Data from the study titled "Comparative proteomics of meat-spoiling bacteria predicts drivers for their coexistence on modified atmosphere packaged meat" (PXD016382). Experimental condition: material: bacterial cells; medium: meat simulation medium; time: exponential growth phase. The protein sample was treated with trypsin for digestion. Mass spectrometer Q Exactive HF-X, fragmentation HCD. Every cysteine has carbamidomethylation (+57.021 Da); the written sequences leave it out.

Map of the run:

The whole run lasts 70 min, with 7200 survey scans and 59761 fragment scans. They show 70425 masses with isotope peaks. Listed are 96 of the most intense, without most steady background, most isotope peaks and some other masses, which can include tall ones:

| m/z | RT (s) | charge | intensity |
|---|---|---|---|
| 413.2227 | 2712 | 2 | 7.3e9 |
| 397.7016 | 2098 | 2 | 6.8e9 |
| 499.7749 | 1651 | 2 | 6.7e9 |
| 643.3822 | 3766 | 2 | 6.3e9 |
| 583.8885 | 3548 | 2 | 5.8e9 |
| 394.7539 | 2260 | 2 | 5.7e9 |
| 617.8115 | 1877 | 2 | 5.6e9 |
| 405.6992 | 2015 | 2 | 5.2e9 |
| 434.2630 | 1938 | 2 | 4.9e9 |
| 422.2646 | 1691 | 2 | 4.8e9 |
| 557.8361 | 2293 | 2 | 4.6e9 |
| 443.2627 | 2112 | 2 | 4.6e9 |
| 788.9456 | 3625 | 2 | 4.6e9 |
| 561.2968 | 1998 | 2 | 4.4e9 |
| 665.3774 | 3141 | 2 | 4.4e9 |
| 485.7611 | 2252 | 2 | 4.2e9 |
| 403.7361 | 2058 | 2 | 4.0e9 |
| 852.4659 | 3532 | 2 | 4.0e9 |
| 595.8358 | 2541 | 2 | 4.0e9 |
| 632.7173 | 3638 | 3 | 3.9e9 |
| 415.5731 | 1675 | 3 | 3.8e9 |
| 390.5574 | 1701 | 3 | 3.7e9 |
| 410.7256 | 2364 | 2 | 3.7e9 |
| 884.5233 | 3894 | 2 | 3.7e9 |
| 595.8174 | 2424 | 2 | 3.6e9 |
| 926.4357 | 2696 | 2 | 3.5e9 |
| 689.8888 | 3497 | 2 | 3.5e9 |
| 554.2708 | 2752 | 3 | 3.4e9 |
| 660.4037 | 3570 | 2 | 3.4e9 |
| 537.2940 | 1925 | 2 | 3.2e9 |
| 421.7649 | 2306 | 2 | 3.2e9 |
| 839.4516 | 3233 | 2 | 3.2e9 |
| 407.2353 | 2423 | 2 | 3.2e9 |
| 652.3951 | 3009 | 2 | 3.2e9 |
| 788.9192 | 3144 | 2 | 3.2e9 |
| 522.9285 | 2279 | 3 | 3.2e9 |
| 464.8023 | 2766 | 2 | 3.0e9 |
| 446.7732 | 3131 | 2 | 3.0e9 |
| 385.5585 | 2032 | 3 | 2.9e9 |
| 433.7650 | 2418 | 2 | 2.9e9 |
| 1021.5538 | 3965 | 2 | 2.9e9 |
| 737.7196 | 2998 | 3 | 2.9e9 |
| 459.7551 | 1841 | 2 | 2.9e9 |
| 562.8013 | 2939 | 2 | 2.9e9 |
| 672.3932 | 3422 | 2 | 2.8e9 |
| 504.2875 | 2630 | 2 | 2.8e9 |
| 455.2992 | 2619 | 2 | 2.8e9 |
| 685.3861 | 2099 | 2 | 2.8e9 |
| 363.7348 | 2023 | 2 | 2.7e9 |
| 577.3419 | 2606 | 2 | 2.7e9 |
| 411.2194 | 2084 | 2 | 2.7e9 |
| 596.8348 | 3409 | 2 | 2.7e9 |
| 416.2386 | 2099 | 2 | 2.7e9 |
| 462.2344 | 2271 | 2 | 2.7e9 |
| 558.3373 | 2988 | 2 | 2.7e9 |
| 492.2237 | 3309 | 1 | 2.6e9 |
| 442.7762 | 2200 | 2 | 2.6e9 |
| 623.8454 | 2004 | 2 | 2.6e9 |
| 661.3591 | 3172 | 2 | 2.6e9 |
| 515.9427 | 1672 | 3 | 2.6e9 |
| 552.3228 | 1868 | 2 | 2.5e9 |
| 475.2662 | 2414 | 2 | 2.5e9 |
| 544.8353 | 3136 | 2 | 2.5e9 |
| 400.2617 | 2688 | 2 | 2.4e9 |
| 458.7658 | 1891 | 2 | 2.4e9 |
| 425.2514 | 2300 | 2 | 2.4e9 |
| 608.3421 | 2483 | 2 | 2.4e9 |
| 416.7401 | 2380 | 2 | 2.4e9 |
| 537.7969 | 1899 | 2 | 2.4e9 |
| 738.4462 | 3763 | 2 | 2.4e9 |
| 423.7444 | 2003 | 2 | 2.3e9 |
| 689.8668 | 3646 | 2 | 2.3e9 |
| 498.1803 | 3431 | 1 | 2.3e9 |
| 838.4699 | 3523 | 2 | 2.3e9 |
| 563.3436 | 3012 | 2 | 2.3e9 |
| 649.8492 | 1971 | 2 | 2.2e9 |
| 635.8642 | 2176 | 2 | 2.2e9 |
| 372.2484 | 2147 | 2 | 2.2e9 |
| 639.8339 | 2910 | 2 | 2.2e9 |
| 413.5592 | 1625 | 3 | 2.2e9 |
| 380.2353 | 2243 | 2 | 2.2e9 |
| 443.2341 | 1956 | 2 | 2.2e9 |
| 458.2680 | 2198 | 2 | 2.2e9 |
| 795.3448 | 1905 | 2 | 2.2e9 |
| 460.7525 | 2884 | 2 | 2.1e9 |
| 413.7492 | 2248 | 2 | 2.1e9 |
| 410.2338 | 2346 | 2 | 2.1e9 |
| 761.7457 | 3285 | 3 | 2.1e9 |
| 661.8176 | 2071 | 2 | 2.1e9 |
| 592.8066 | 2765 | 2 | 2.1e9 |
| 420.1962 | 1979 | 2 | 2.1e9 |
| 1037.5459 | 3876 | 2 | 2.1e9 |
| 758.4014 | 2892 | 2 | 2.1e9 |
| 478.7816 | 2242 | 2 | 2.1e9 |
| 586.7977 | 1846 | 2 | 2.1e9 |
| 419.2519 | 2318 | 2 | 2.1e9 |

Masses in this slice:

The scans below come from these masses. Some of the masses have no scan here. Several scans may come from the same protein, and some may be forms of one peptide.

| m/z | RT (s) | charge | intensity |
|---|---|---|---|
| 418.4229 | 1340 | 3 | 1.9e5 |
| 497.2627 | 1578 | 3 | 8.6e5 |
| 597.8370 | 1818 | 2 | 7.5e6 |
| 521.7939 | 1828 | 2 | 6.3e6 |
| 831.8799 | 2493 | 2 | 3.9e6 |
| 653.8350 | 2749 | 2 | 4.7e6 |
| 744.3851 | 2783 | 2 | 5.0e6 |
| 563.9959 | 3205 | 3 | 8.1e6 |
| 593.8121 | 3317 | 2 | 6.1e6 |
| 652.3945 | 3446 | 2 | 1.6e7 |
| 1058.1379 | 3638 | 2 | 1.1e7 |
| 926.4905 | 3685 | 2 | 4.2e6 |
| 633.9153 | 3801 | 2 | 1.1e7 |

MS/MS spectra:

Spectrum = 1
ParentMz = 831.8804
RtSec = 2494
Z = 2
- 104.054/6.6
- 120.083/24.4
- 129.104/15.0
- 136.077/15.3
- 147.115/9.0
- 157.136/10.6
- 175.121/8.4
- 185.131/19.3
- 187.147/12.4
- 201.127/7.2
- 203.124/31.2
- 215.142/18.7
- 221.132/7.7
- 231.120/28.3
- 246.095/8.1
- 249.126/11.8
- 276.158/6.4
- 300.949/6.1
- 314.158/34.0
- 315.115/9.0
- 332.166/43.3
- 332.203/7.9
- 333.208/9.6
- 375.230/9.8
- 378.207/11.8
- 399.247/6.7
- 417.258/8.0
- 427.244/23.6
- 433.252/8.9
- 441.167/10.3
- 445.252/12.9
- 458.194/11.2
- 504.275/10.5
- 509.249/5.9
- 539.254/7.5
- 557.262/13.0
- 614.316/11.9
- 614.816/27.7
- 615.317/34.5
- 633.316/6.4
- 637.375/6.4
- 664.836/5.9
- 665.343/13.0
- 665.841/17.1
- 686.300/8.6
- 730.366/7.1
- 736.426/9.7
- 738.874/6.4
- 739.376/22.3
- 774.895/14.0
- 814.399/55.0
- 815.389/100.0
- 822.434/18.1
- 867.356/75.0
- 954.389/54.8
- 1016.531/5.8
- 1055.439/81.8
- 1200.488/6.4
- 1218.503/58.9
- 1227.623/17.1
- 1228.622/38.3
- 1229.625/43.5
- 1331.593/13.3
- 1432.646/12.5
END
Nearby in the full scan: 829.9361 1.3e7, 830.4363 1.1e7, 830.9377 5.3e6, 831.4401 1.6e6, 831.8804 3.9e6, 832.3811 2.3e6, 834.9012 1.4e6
Marked peaks:
175.121: y1 +R
867.356: y7
954.389: y8 +S
1055.439: y9 +T
1218.503: y10 +Y
1331.593: y11 +L
1432.646: y12 +T
231.120: b2 +MV
332.166: b3 +T
445.252: b4 +L
1200.488: y10-H2O
314.158: b3-H2O
427.244: b4-H2O
203.124: a2
417.258: a4
187.147: int TL-CO
201.127: int VT
215.142: int TL
378.207: int TLY
104.054: M immonium
136.077: Y immonium
Peptide call: MVTLYTSPSCTSCR [99%]

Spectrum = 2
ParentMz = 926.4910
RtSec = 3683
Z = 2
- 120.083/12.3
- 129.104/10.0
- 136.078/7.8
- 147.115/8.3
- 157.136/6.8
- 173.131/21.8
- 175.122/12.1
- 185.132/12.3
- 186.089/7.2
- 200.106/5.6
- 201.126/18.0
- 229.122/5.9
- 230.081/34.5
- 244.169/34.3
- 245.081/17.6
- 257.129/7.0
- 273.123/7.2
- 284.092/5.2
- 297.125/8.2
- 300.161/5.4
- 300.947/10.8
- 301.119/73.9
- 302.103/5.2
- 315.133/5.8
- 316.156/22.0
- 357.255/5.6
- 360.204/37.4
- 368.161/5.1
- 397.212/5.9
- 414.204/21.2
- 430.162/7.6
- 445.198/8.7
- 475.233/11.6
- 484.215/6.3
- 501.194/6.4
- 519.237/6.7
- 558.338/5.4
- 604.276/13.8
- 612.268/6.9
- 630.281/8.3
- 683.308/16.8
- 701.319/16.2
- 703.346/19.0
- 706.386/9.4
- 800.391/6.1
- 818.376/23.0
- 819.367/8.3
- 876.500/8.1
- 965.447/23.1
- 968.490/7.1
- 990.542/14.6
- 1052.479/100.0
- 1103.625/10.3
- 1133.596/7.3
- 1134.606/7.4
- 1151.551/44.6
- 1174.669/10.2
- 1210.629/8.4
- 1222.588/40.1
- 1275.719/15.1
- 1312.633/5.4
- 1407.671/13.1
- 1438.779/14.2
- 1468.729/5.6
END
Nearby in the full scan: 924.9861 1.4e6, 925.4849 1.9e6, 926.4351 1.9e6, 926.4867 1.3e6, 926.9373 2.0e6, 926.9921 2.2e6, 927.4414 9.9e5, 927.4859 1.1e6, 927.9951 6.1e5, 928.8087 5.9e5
Marked peaks:
147.115: y1 +K
244.169: y2 +P
357.255: y3 +I
706.386: y6 +SFD
876.500: y8 +GI
990.542: y9 +N
1103.625: y10 +I
1174.669: y11 +A
1275.719: y12 +T
1438.779: y13 +Y
230.081: b2 +ND
301.119: b3 +A
414.204: b4 +L
129.104: y1-H2O
284.092: b3-NH3
273.123: a3
300.161: int DAL
120.083: F immonium
136.078: Y immonium
Peptide call: NDALYTAINGISFDIPK [99%]
Apparently also in the isolation window: SLDEGQAVSFDVEDGQR (2+, m/z 926.43): y1 175.122, b2 201.126, b3 316.156, y3 360.204, b4 445.198, y4 475.233, y5 604.276, b6 630.281, b7 701.319, y6 703.346, b8 800.391, y7 818.376, y8 965.447, y9 1052.479, y10 1151.551, y11 1222.588, y13 1407.671

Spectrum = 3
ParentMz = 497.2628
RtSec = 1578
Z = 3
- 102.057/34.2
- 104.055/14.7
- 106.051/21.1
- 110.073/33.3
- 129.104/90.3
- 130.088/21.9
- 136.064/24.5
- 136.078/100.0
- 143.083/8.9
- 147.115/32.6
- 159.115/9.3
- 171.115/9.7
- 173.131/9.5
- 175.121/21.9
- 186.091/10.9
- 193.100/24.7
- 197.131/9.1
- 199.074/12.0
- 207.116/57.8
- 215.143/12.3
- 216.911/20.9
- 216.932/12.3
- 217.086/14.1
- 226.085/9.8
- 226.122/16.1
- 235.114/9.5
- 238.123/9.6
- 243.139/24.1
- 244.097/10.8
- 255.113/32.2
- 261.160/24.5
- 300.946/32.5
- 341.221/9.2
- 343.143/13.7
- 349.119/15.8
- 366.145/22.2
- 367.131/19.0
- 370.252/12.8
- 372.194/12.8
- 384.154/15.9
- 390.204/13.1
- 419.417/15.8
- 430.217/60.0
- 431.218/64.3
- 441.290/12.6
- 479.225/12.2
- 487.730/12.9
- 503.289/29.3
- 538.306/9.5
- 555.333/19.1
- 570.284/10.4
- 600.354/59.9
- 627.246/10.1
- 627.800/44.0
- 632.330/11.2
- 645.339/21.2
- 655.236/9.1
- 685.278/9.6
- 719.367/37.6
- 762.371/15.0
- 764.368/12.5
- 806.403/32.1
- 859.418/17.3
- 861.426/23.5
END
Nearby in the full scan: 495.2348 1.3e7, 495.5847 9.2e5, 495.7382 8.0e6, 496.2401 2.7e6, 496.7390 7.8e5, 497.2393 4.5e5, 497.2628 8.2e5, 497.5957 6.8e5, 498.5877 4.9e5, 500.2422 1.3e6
Marked peaks:
147.115: y1 +K
261.160: y2 +N
390.204: y3 +E
503.289: y4 +L
632.330: y5 +E
719.367: y6 +S
806.403: y7 +S
370.252: b4
441.290: b5 +A
555.333: b6 +N
129.104: y1-H2O
130.088: y1-NH3
372.194: y3-H2O
538.306: b6-NH3
102.057: E immonium
Peptide call: KVAAANESSELENK [99%]

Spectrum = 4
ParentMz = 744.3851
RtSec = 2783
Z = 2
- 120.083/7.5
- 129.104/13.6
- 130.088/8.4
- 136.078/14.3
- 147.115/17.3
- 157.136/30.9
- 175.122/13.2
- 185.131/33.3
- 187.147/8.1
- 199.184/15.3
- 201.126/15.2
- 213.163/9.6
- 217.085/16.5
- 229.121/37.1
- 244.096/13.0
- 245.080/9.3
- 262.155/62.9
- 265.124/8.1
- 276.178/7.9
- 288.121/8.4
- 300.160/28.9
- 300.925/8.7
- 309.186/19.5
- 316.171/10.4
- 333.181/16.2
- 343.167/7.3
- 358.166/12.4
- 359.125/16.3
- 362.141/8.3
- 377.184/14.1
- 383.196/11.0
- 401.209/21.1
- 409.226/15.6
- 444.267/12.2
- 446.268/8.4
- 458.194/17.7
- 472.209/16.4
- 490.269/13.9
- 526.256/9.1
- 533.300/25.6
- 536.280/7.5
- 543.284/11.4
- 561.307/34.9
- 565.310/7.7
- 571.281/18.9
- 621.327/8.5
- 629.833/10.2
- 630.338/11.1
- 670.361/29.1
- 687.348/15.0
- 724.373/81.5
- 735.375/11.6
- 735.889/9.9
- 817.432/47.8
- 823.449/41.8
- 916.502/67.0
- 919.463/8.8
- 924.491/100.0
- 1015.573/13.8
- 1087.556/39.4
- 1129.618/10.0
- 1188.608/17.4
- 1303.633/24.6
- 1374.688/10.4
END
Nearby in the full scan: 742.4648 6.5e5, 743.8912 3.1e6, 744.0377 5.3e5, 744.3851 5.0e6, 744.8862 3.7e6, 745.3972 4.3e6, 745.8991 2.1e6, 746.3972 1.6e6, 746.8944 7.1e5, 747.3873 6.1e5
Marked peaks:
175.122: y1 +R
262.155: y2 +S
377.184: y3 +D
490.269: y4 +I
561.307: y5 +A
724.373: y6 +Y
823.449: y7 +V
924.491: y8 +T
1087.556: y9 +Y
1188.608: y10 +T
1303.633: y11 +D
185.131: b2 +LA
300.160: b3 +D
401.209: b4 +T
383.196: b4-H2O
157.136: a2
735.375: precursor-H2O++
201.126: int TV
217.085: int DT
265.124: int TY
288.121: int ADT
136.078: Y immonium
Peptide call: LADTYTVYAIDSR [99%]
Apparently also in the isolation window: IDENVVFHSLGEK (2+, m/z 743.89): y1 147.115, b2 229.121, y3 333.181, b3 358.166, y4 446.268, b4 472.209, y5 533.300, b5 571.281, y6 670.361, y7 817.432, y8 916.502, y9 1015.573, y10 1129.618

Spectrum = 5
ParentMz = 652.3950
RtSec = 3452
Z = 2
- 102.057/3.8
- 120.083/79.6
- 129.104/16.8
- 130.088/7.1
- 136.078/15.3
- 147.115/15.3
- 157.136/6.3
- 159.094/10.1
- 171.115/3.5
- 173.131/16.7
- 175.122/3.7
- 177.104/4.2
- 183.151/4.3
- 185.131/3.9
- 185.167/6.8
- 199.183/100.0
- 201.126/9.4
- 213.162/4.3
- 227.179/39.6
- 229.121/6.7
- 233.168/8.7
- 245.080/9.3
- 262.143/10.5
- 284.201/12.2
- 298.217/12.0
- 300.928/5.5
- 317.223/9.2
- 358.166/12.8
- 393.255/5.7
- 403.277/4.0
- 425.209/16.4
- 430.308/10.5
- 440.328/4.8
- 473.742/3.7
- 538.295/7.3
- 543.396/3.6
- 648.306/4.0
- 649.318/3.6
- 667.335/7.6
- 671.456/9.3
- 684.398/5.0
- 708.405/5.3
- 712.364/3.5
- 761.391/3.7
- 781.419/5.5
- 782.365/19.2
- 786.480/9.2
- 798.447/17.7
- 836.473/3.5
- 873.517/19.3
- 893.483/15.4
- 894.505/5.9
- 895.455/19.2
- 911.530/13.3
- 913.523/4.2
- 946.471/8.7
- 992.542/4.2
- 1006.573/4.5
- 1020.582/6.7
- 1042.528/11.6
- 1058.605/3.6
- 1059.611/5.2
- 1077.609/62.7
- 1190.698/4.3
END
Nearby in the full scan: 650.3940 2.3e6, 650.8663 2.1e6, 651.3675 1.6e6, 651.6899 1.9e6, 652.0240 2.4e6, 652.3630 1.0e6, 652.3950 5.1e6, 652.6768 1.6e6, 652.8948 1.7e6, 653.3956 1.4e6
Marked peaks:
147.115: y1 +K
317.223: y3 +GI
430.308: y4 +I
543.396: y5 +I
671.456: y7 +GA
786.480: y8 +D
873.517: y9 +S
1020.582: y10 +F
1077.609: y11 +G
1190.698: y12 +I
227.179: b2 +II
284.201: b3 +G
761.391: b8
129.104: y1-H2O
130.088: y1-NH3
199.183: a2
157.136: int AI-CO
171.115: int IG
185.131: int AI
298.217: int AII
120.083: F immonium
Peptide call: IIGFSDGAIIGIK [99%]
Apparently also in the isolation window: KVLVEDNLFLDELYDK (3+, m/z 651.69): y2 262.143, y3 425.209, b4 440.328, y4 538.295, y5 667.335, b6 684.398, y6 782.365, b7 798.447, y7 895.455, b8 911.530, y8 1042.528, b9 1058.605

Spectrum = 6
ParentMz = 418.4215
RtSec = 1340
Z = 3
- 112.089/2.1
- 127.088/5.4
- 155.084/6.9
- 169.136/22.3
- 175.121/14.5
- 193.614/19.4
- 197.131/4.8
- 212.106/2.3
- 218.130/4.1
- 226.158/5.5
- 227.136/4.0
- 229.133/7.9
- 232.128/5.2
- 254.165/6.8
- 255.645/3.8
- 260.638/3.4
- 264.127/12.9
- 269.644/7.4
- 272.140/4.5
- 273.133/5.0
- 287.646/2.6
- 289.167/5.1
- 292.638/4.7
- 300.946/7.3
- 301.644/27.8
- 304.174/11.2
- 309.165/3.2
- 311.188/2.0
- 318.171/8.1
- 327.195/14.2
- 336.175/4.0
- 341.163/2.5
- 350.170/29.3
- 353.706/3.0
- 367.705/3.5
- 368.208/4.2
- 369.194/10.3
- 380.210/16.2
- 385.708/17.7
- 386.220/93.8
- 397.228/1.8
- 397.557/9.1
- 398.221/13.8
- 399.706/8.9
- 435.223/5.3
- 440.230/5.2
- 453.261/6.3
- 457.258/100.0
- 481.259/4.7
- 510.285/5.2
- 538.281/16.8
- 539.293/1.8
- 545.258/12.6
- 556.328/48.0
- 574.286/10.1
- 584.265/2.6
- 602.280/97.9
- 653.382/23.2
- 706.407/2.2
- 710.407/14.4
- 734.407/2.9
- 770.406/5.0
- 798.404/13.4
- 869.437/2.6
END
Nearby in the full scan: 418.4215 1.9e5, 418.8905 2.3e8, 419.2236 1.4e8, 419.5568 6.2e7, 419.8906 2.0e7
Marked peaks: no ion series assigned
Peptide call: unassigned

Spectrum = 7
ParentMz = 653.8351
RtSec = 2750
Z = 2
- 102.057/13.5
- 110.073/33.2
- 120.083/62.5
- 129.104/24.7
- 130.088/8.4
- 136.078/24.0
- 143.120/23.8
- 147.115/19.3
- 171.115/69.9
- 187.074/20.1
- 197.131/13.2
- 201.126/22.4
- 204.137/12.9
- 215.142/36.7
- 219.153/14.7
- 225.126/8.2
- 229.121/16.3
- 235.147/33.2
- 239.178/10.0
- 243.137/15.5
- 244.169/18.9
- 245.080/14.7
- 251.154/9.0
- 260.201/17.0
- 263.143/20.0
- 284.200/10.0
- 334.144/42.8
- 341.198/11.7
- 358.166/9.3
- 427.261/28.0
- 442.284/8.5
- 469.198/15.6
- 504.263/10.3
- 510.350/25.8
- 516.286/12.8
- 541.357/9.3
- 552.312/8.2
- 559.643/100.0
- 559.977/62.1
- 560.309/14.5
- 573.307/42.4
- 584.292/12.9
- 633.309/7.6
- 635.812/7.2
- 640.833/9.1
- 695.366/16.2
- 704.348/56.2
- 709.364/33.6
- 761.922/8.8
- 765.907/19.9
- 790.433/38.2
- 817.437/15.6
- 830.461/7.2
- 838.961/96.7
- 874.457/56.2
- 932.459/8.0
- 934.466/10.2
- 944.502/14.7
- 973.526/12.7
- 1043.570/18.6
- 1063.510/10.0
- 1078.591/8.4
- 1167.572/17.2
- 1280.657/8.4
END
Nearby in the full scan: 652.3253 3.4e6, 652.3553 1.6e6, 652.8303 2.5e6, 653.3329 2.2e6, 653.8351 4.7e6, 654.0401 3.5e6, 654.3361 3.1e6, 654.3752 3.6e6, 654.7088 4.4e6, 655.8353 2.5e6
Marked peaks:
147.115: y1 +K
204.137: y2 +G
516.286: y6
573.307: y7 +G
704.348: y8 +M
817.437: y9 +I
874.457: y10 +G
973.526: y11 +V
187.074: b2 +GE
334.144: b3 +F
129.104: y1-H2O
130.088: y1-NH3
102.057: E immonium
120.083: F immonium
Peptide call: GEFVGIMGPSGAGK [99%]

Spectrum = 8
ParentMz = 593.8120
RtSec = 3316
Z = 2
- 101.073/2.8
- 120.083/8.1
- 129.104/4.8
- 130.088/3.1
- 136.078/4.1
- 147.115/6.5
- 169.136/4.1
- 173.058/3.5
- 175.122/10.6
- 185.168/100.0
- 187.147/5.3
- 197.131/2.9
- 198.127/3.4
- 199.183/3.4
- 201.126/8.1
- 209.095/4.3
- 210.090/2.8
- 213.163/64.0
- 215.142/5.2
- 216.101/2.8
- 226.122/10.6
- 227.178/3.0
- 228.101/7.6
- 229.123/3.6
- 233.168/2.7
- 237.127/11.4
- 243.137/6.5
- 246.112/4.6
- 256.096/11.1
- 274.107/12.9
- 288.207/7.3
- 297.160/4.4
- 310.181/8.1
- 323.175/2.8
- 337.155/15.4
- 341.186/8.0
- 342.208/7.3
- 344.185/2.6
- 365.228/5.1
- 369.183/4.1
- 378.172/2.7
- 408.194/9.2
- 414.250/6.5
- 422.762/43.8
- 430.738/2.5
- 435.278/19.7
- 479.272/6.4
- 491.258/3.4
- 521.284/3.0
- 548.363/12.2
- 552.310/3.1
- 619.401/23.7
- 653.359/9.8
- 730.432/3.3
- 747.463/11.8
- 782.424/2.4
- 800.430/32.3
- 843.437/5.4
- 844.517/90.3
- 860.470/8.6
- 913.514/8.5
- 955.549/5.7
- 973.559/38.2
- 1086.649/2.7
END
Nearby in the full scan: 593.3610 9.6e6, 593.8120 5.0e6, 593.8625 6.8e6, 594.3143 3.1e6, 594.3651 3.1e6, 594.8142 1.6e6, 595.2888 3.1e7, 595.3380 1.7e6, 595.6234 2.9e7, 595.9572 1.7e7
Marked peaks:
147.115: y1 +K
310.181: y2 +Y
552.310: y4 +EL
653.359: y5 +T
800.430: y6 +F
913.514: y7 +I
173.058: b2 +DG
274.107: b3 +T
129.104: y1-H2O
130.088: y1-NH3
782.424: y6-H2O
256.096: b3-H2O
369.183: b4-H2O
246.112: a3
120.083: F immonium
136.078: Y immonium
Peptide call: DGTIFTELYK [99%]
Apparently also in the isolation window: VIEPQALFIR (2+, m/z 593.36): y1 175.122, b2 213.163, y2 288.207, b3 342.208, y3 435.278, y4 548.363, y5 619.401, y6 747.463, y7 844.517, y8 973.559, y9 1086.649

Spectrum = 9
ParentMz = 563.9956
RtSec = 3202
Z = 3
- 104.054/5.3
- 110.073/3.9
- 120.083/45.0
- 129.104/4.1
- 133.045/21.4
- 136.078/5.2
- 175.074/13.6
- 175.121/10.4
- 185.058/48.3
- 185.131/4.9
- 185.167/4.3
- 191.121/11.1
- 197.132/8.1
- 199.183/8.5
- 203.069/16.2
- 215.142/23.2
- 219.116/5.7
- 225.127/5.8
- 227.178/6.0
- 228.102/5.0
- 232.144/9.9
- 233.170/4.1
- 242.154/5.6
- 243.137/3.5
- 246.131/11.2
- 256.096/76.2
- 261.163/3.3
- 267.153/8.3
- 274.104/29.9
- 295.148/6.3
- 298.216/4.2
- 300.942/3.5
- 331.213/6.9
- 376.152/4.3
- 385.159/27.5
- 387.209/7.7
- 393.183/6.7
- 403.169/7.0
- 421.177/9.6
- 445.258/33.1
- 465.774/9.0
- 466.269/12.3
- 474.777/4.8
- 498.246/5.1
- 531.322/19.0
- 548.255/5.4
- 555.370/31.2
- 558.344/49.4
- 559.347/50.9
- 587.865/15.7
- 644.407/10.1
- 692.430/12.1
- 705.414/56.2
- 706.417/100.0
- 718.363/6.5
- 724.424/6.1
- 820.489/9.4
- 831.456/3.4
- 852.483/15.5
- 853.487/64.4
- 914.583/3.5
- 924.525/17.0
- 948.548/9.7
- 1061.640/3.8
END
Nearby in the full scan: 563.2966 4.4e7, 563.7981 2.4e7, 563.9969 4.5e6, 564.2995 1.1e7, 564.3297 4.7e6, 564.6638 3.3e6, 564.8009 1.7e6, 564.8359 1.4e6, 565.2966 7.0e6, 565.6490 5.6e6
Marked peaks:
175.121: y1 +R
555.370: y5
692.430: y6 +H
820.489: y7 +Q
948.548: y8 +Q
474.777: y8++
1061.640: y9 +I
531.322: y9++
587.865: y10++ +L
644.407: y11++ +L
724.424: y12++ +C
243.137: b2 +EL
403.169: b3 +C
466.269: y8-NH3++
225.127: b2-H2O
385.159: b3-H2O
498.246: b4-H2O
852.483: b7-H2O
215.142: a2
110.073: H immonium
133.045: C(cam) immonium
Peptide call: ELCLLIQQHPGLLR [99%]

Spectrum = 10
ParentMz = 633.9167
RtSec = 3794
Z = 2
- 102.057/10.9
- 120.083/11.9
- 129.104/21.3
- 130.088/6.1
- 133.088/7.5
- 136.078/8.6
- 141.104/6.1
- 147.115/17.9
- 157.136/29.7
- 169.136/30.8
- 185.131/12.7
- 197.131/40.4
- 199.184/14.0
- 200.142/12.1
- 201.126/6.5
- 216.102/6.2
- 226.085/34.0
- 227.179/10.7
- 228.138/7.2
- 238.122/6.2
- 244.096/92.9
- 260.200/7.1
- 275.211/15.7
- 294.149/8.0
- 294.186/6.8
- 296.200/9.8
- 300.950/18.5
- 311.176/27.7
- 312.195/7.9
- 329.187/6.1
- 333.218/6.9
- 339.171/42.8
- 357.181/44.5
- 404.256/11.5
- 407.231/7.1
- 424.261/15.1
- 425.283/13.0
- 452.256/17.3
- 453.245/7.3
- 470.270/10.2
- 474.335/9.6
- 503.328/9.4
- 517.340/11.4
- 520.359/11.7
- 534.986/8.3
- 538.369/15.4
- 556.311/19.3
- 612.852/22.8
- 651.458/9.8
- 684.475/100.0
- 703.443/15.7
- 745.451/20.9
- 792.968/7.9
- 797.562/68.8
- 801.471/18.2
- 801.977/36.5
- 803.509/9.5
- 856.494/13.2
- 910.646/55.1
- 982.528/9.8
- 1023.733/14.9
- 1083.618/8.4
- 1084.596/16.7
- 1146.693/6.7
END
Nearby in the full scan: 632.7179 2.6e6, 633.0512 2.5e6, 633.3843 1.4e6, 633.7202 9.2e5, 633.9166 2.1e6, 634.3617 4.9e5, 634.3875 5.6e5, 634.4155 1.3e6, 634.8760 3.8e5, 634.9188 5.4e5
Marked peaks:
147.115: y1 +K
260.200: y2 +L
474.335: y4 +TI
684.475: y6 +PL
797.562: y7 +L
910.646: y8 +I
1023.733: y9 +I
244.096: b2 +EN
357.181: b3 +I
470.270: b4 +I
129.104: y1-H2O
130.088: y1-NH3
226.085: b2-H2O
339.171: b3-H2O
452.256: b4-H2O
453.245: b4-NH3
102.057: a1
216.102: a2
329.187: a3
199.184: int II-CO
200.142: int NI-CO
227.179: int II
228.138: int NI
294.186: int PLT-H2O
312.195: int PLT
425.283: int LPLT
538.369: int PLTIL
Peptide call: ENIILPLTILK [99%]

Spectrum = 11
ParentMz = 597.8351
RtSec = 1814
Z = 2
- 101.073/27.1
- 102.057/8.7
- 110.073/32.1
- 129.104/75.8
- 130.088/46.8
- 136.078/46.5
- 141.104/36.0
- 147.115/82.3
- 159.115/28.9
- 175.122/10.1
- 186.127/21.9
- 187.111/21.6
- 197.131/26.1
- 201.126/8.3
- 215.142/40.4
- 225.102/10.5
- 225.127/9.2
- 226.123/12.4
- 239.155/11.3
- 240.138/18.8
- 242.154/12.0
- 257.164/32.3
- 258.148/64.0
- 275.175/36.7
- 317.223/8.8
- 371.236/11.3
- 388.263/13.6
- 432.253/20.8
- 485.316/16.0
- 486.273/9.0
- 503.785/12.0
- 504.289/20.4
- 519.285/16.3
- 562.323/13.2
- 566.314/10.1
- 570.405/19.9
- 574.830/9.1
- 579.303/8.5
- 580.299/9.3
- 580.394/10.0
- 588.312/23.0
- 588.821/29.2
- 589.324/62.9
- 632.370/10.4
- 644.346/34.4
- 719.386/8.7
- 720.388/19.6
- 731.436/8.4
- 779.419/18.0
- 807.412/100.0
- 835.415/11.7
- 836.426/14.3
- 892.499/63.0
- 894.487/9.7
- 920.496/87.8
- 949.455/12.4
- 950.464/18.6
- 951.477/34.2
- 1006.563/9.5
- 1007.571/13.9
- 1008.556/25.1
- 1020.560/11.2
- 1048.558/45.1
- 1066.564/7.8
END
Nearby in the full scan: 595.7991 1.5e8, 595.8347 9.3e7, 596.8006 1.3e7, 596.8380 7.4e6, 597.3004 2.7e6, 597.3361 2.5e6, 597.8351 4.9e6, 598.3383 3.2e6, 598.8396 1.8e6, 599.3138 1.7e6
Marked peaks:
147.115: y1 +K
275.175: y2 +Q
388.263: y3 +I
486.273: b4
644.346: b6 +TG
807.412: b7 +Y
920.496: b8 +I
1048.558: b9 +Q
129.104: y1-H2O
130.088: y1-NH3
257.164: y2-H2O
258.148: y2-NH3
371.236: y3-NH3
1020.560: y9-H2O
779.419: a7
892.499: a8
589.324: precursor-NH3++
201.126: int LS
242.154: int IQ
101.073: Q immonium
102.057: E immonium
136.078: Y immonium
Peptide call: RLSETGYIQK [99%]

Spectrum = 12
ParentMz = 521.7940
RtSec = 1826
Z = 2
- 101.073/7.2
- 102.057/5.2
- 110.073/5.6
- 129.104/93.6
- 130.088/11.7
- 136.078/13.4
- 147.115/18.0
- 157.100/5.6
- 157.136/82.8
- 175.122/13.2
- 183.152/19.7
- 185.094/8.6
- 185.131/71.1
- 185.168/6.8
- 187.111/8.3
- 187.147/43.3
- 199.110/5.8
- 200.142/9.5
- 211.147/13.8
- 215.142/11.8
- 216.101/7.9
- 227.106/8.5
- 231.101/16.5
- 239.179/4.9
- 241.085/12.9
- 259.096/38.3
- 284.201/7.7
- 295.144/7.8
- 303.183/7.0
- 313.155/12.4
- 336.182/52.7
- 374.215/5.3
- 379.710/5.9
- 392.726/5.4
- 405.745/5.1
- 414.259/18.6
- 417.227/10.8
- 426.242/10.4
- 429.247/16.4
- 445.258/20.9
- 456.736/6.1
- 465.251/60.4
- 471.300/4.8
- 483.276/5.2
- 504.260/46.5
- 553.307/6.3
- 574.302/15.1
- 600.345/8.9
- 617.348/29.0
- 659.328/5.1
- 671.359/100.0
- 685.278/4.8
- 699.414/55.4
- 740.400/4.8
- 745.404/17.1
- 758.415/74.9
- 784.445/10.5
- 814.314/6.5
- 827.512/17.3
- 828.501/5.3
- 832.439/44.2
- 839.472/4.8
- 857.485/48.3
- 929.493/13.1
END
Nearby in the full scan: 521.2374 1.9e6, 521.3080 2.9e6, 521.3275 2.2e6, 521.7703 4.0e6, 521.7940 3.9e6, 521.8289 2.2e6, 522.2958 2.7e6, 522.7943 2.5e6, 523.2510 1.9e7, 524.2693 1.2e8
Marked peaks:
175.122: y1 +R
303.183: y2 +Q
417.227: y4 +GG
504.260: y5 +S
617.348: y6 +I
745.404: y7 +Q
832.439: y8 +S
929.493: y9 +P
465.251: y9++
211.147: b2 +LP
426.242: b4 +SQ
740.400: b8
456.736: y9-NH3++
183.152: a2
295.144: int PSQ-H2O
313.155: int PSQ
101.073: Q immonium
Peptide call: LPSQISGGQR [99%]

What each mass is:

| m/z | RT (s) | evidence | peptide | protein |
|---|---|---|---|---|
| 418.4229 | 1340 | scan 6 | unlabelled | - |
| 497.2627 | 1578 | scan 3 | KVAAANESSELENK | Putative transporter MmpL family (A0A2X0SAS8) |
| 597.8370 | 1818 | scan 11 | RLSETGYIQK | treR |
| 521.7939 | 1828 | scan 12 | LPSQISGGQR | bceA |
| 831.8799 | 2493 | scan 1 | MVTLYTSPSCTSCR | spxA |
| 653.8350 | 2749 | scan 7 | GEFVGIMGPSGAGK | bceA |
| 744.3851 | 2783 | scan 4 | LADTYTVYAIDSR | Alpha/beta hydrolase (A0A1D2LP73) |
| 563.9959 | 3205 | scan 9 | ELCLLIQQHPGLLR | spxA |
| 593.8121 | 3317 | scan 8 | DGTIFTELYK | bceA |
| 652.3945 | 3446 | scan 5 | IIGFSDGAIIGIK | Alpha/beta hydrolase (A0A1D2LP73) |
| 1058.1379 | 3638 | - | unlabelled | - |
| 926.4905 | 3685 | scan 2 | NDALYTAINGISFDIPK | bceA |
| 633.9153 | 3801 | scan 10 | ENIILPLTILK | bceA |

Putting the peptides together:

- Scans 1 and 9: 2 peptides of Global transcriptional regulator Spx (spxA, A0A1D2L8A5). These scans cover residues 1-14 and 78-91 of its 135 residues.
- Scans 2, 7, 8, 10 and 12: 5 peptides of ABC transporter ATP-binding protein (bceA, A0A1D2L1R2). These scans cover residues 17-47, 105-115, 141-150 and 219-228 of its 259 residues.
- Scans 4 and 5: 2 peptides of Alpha/beta hydrolase (CNY62_02330, A0A1D2LP73). These scans cover residues 41-53 and 87-99 of its 217 residues.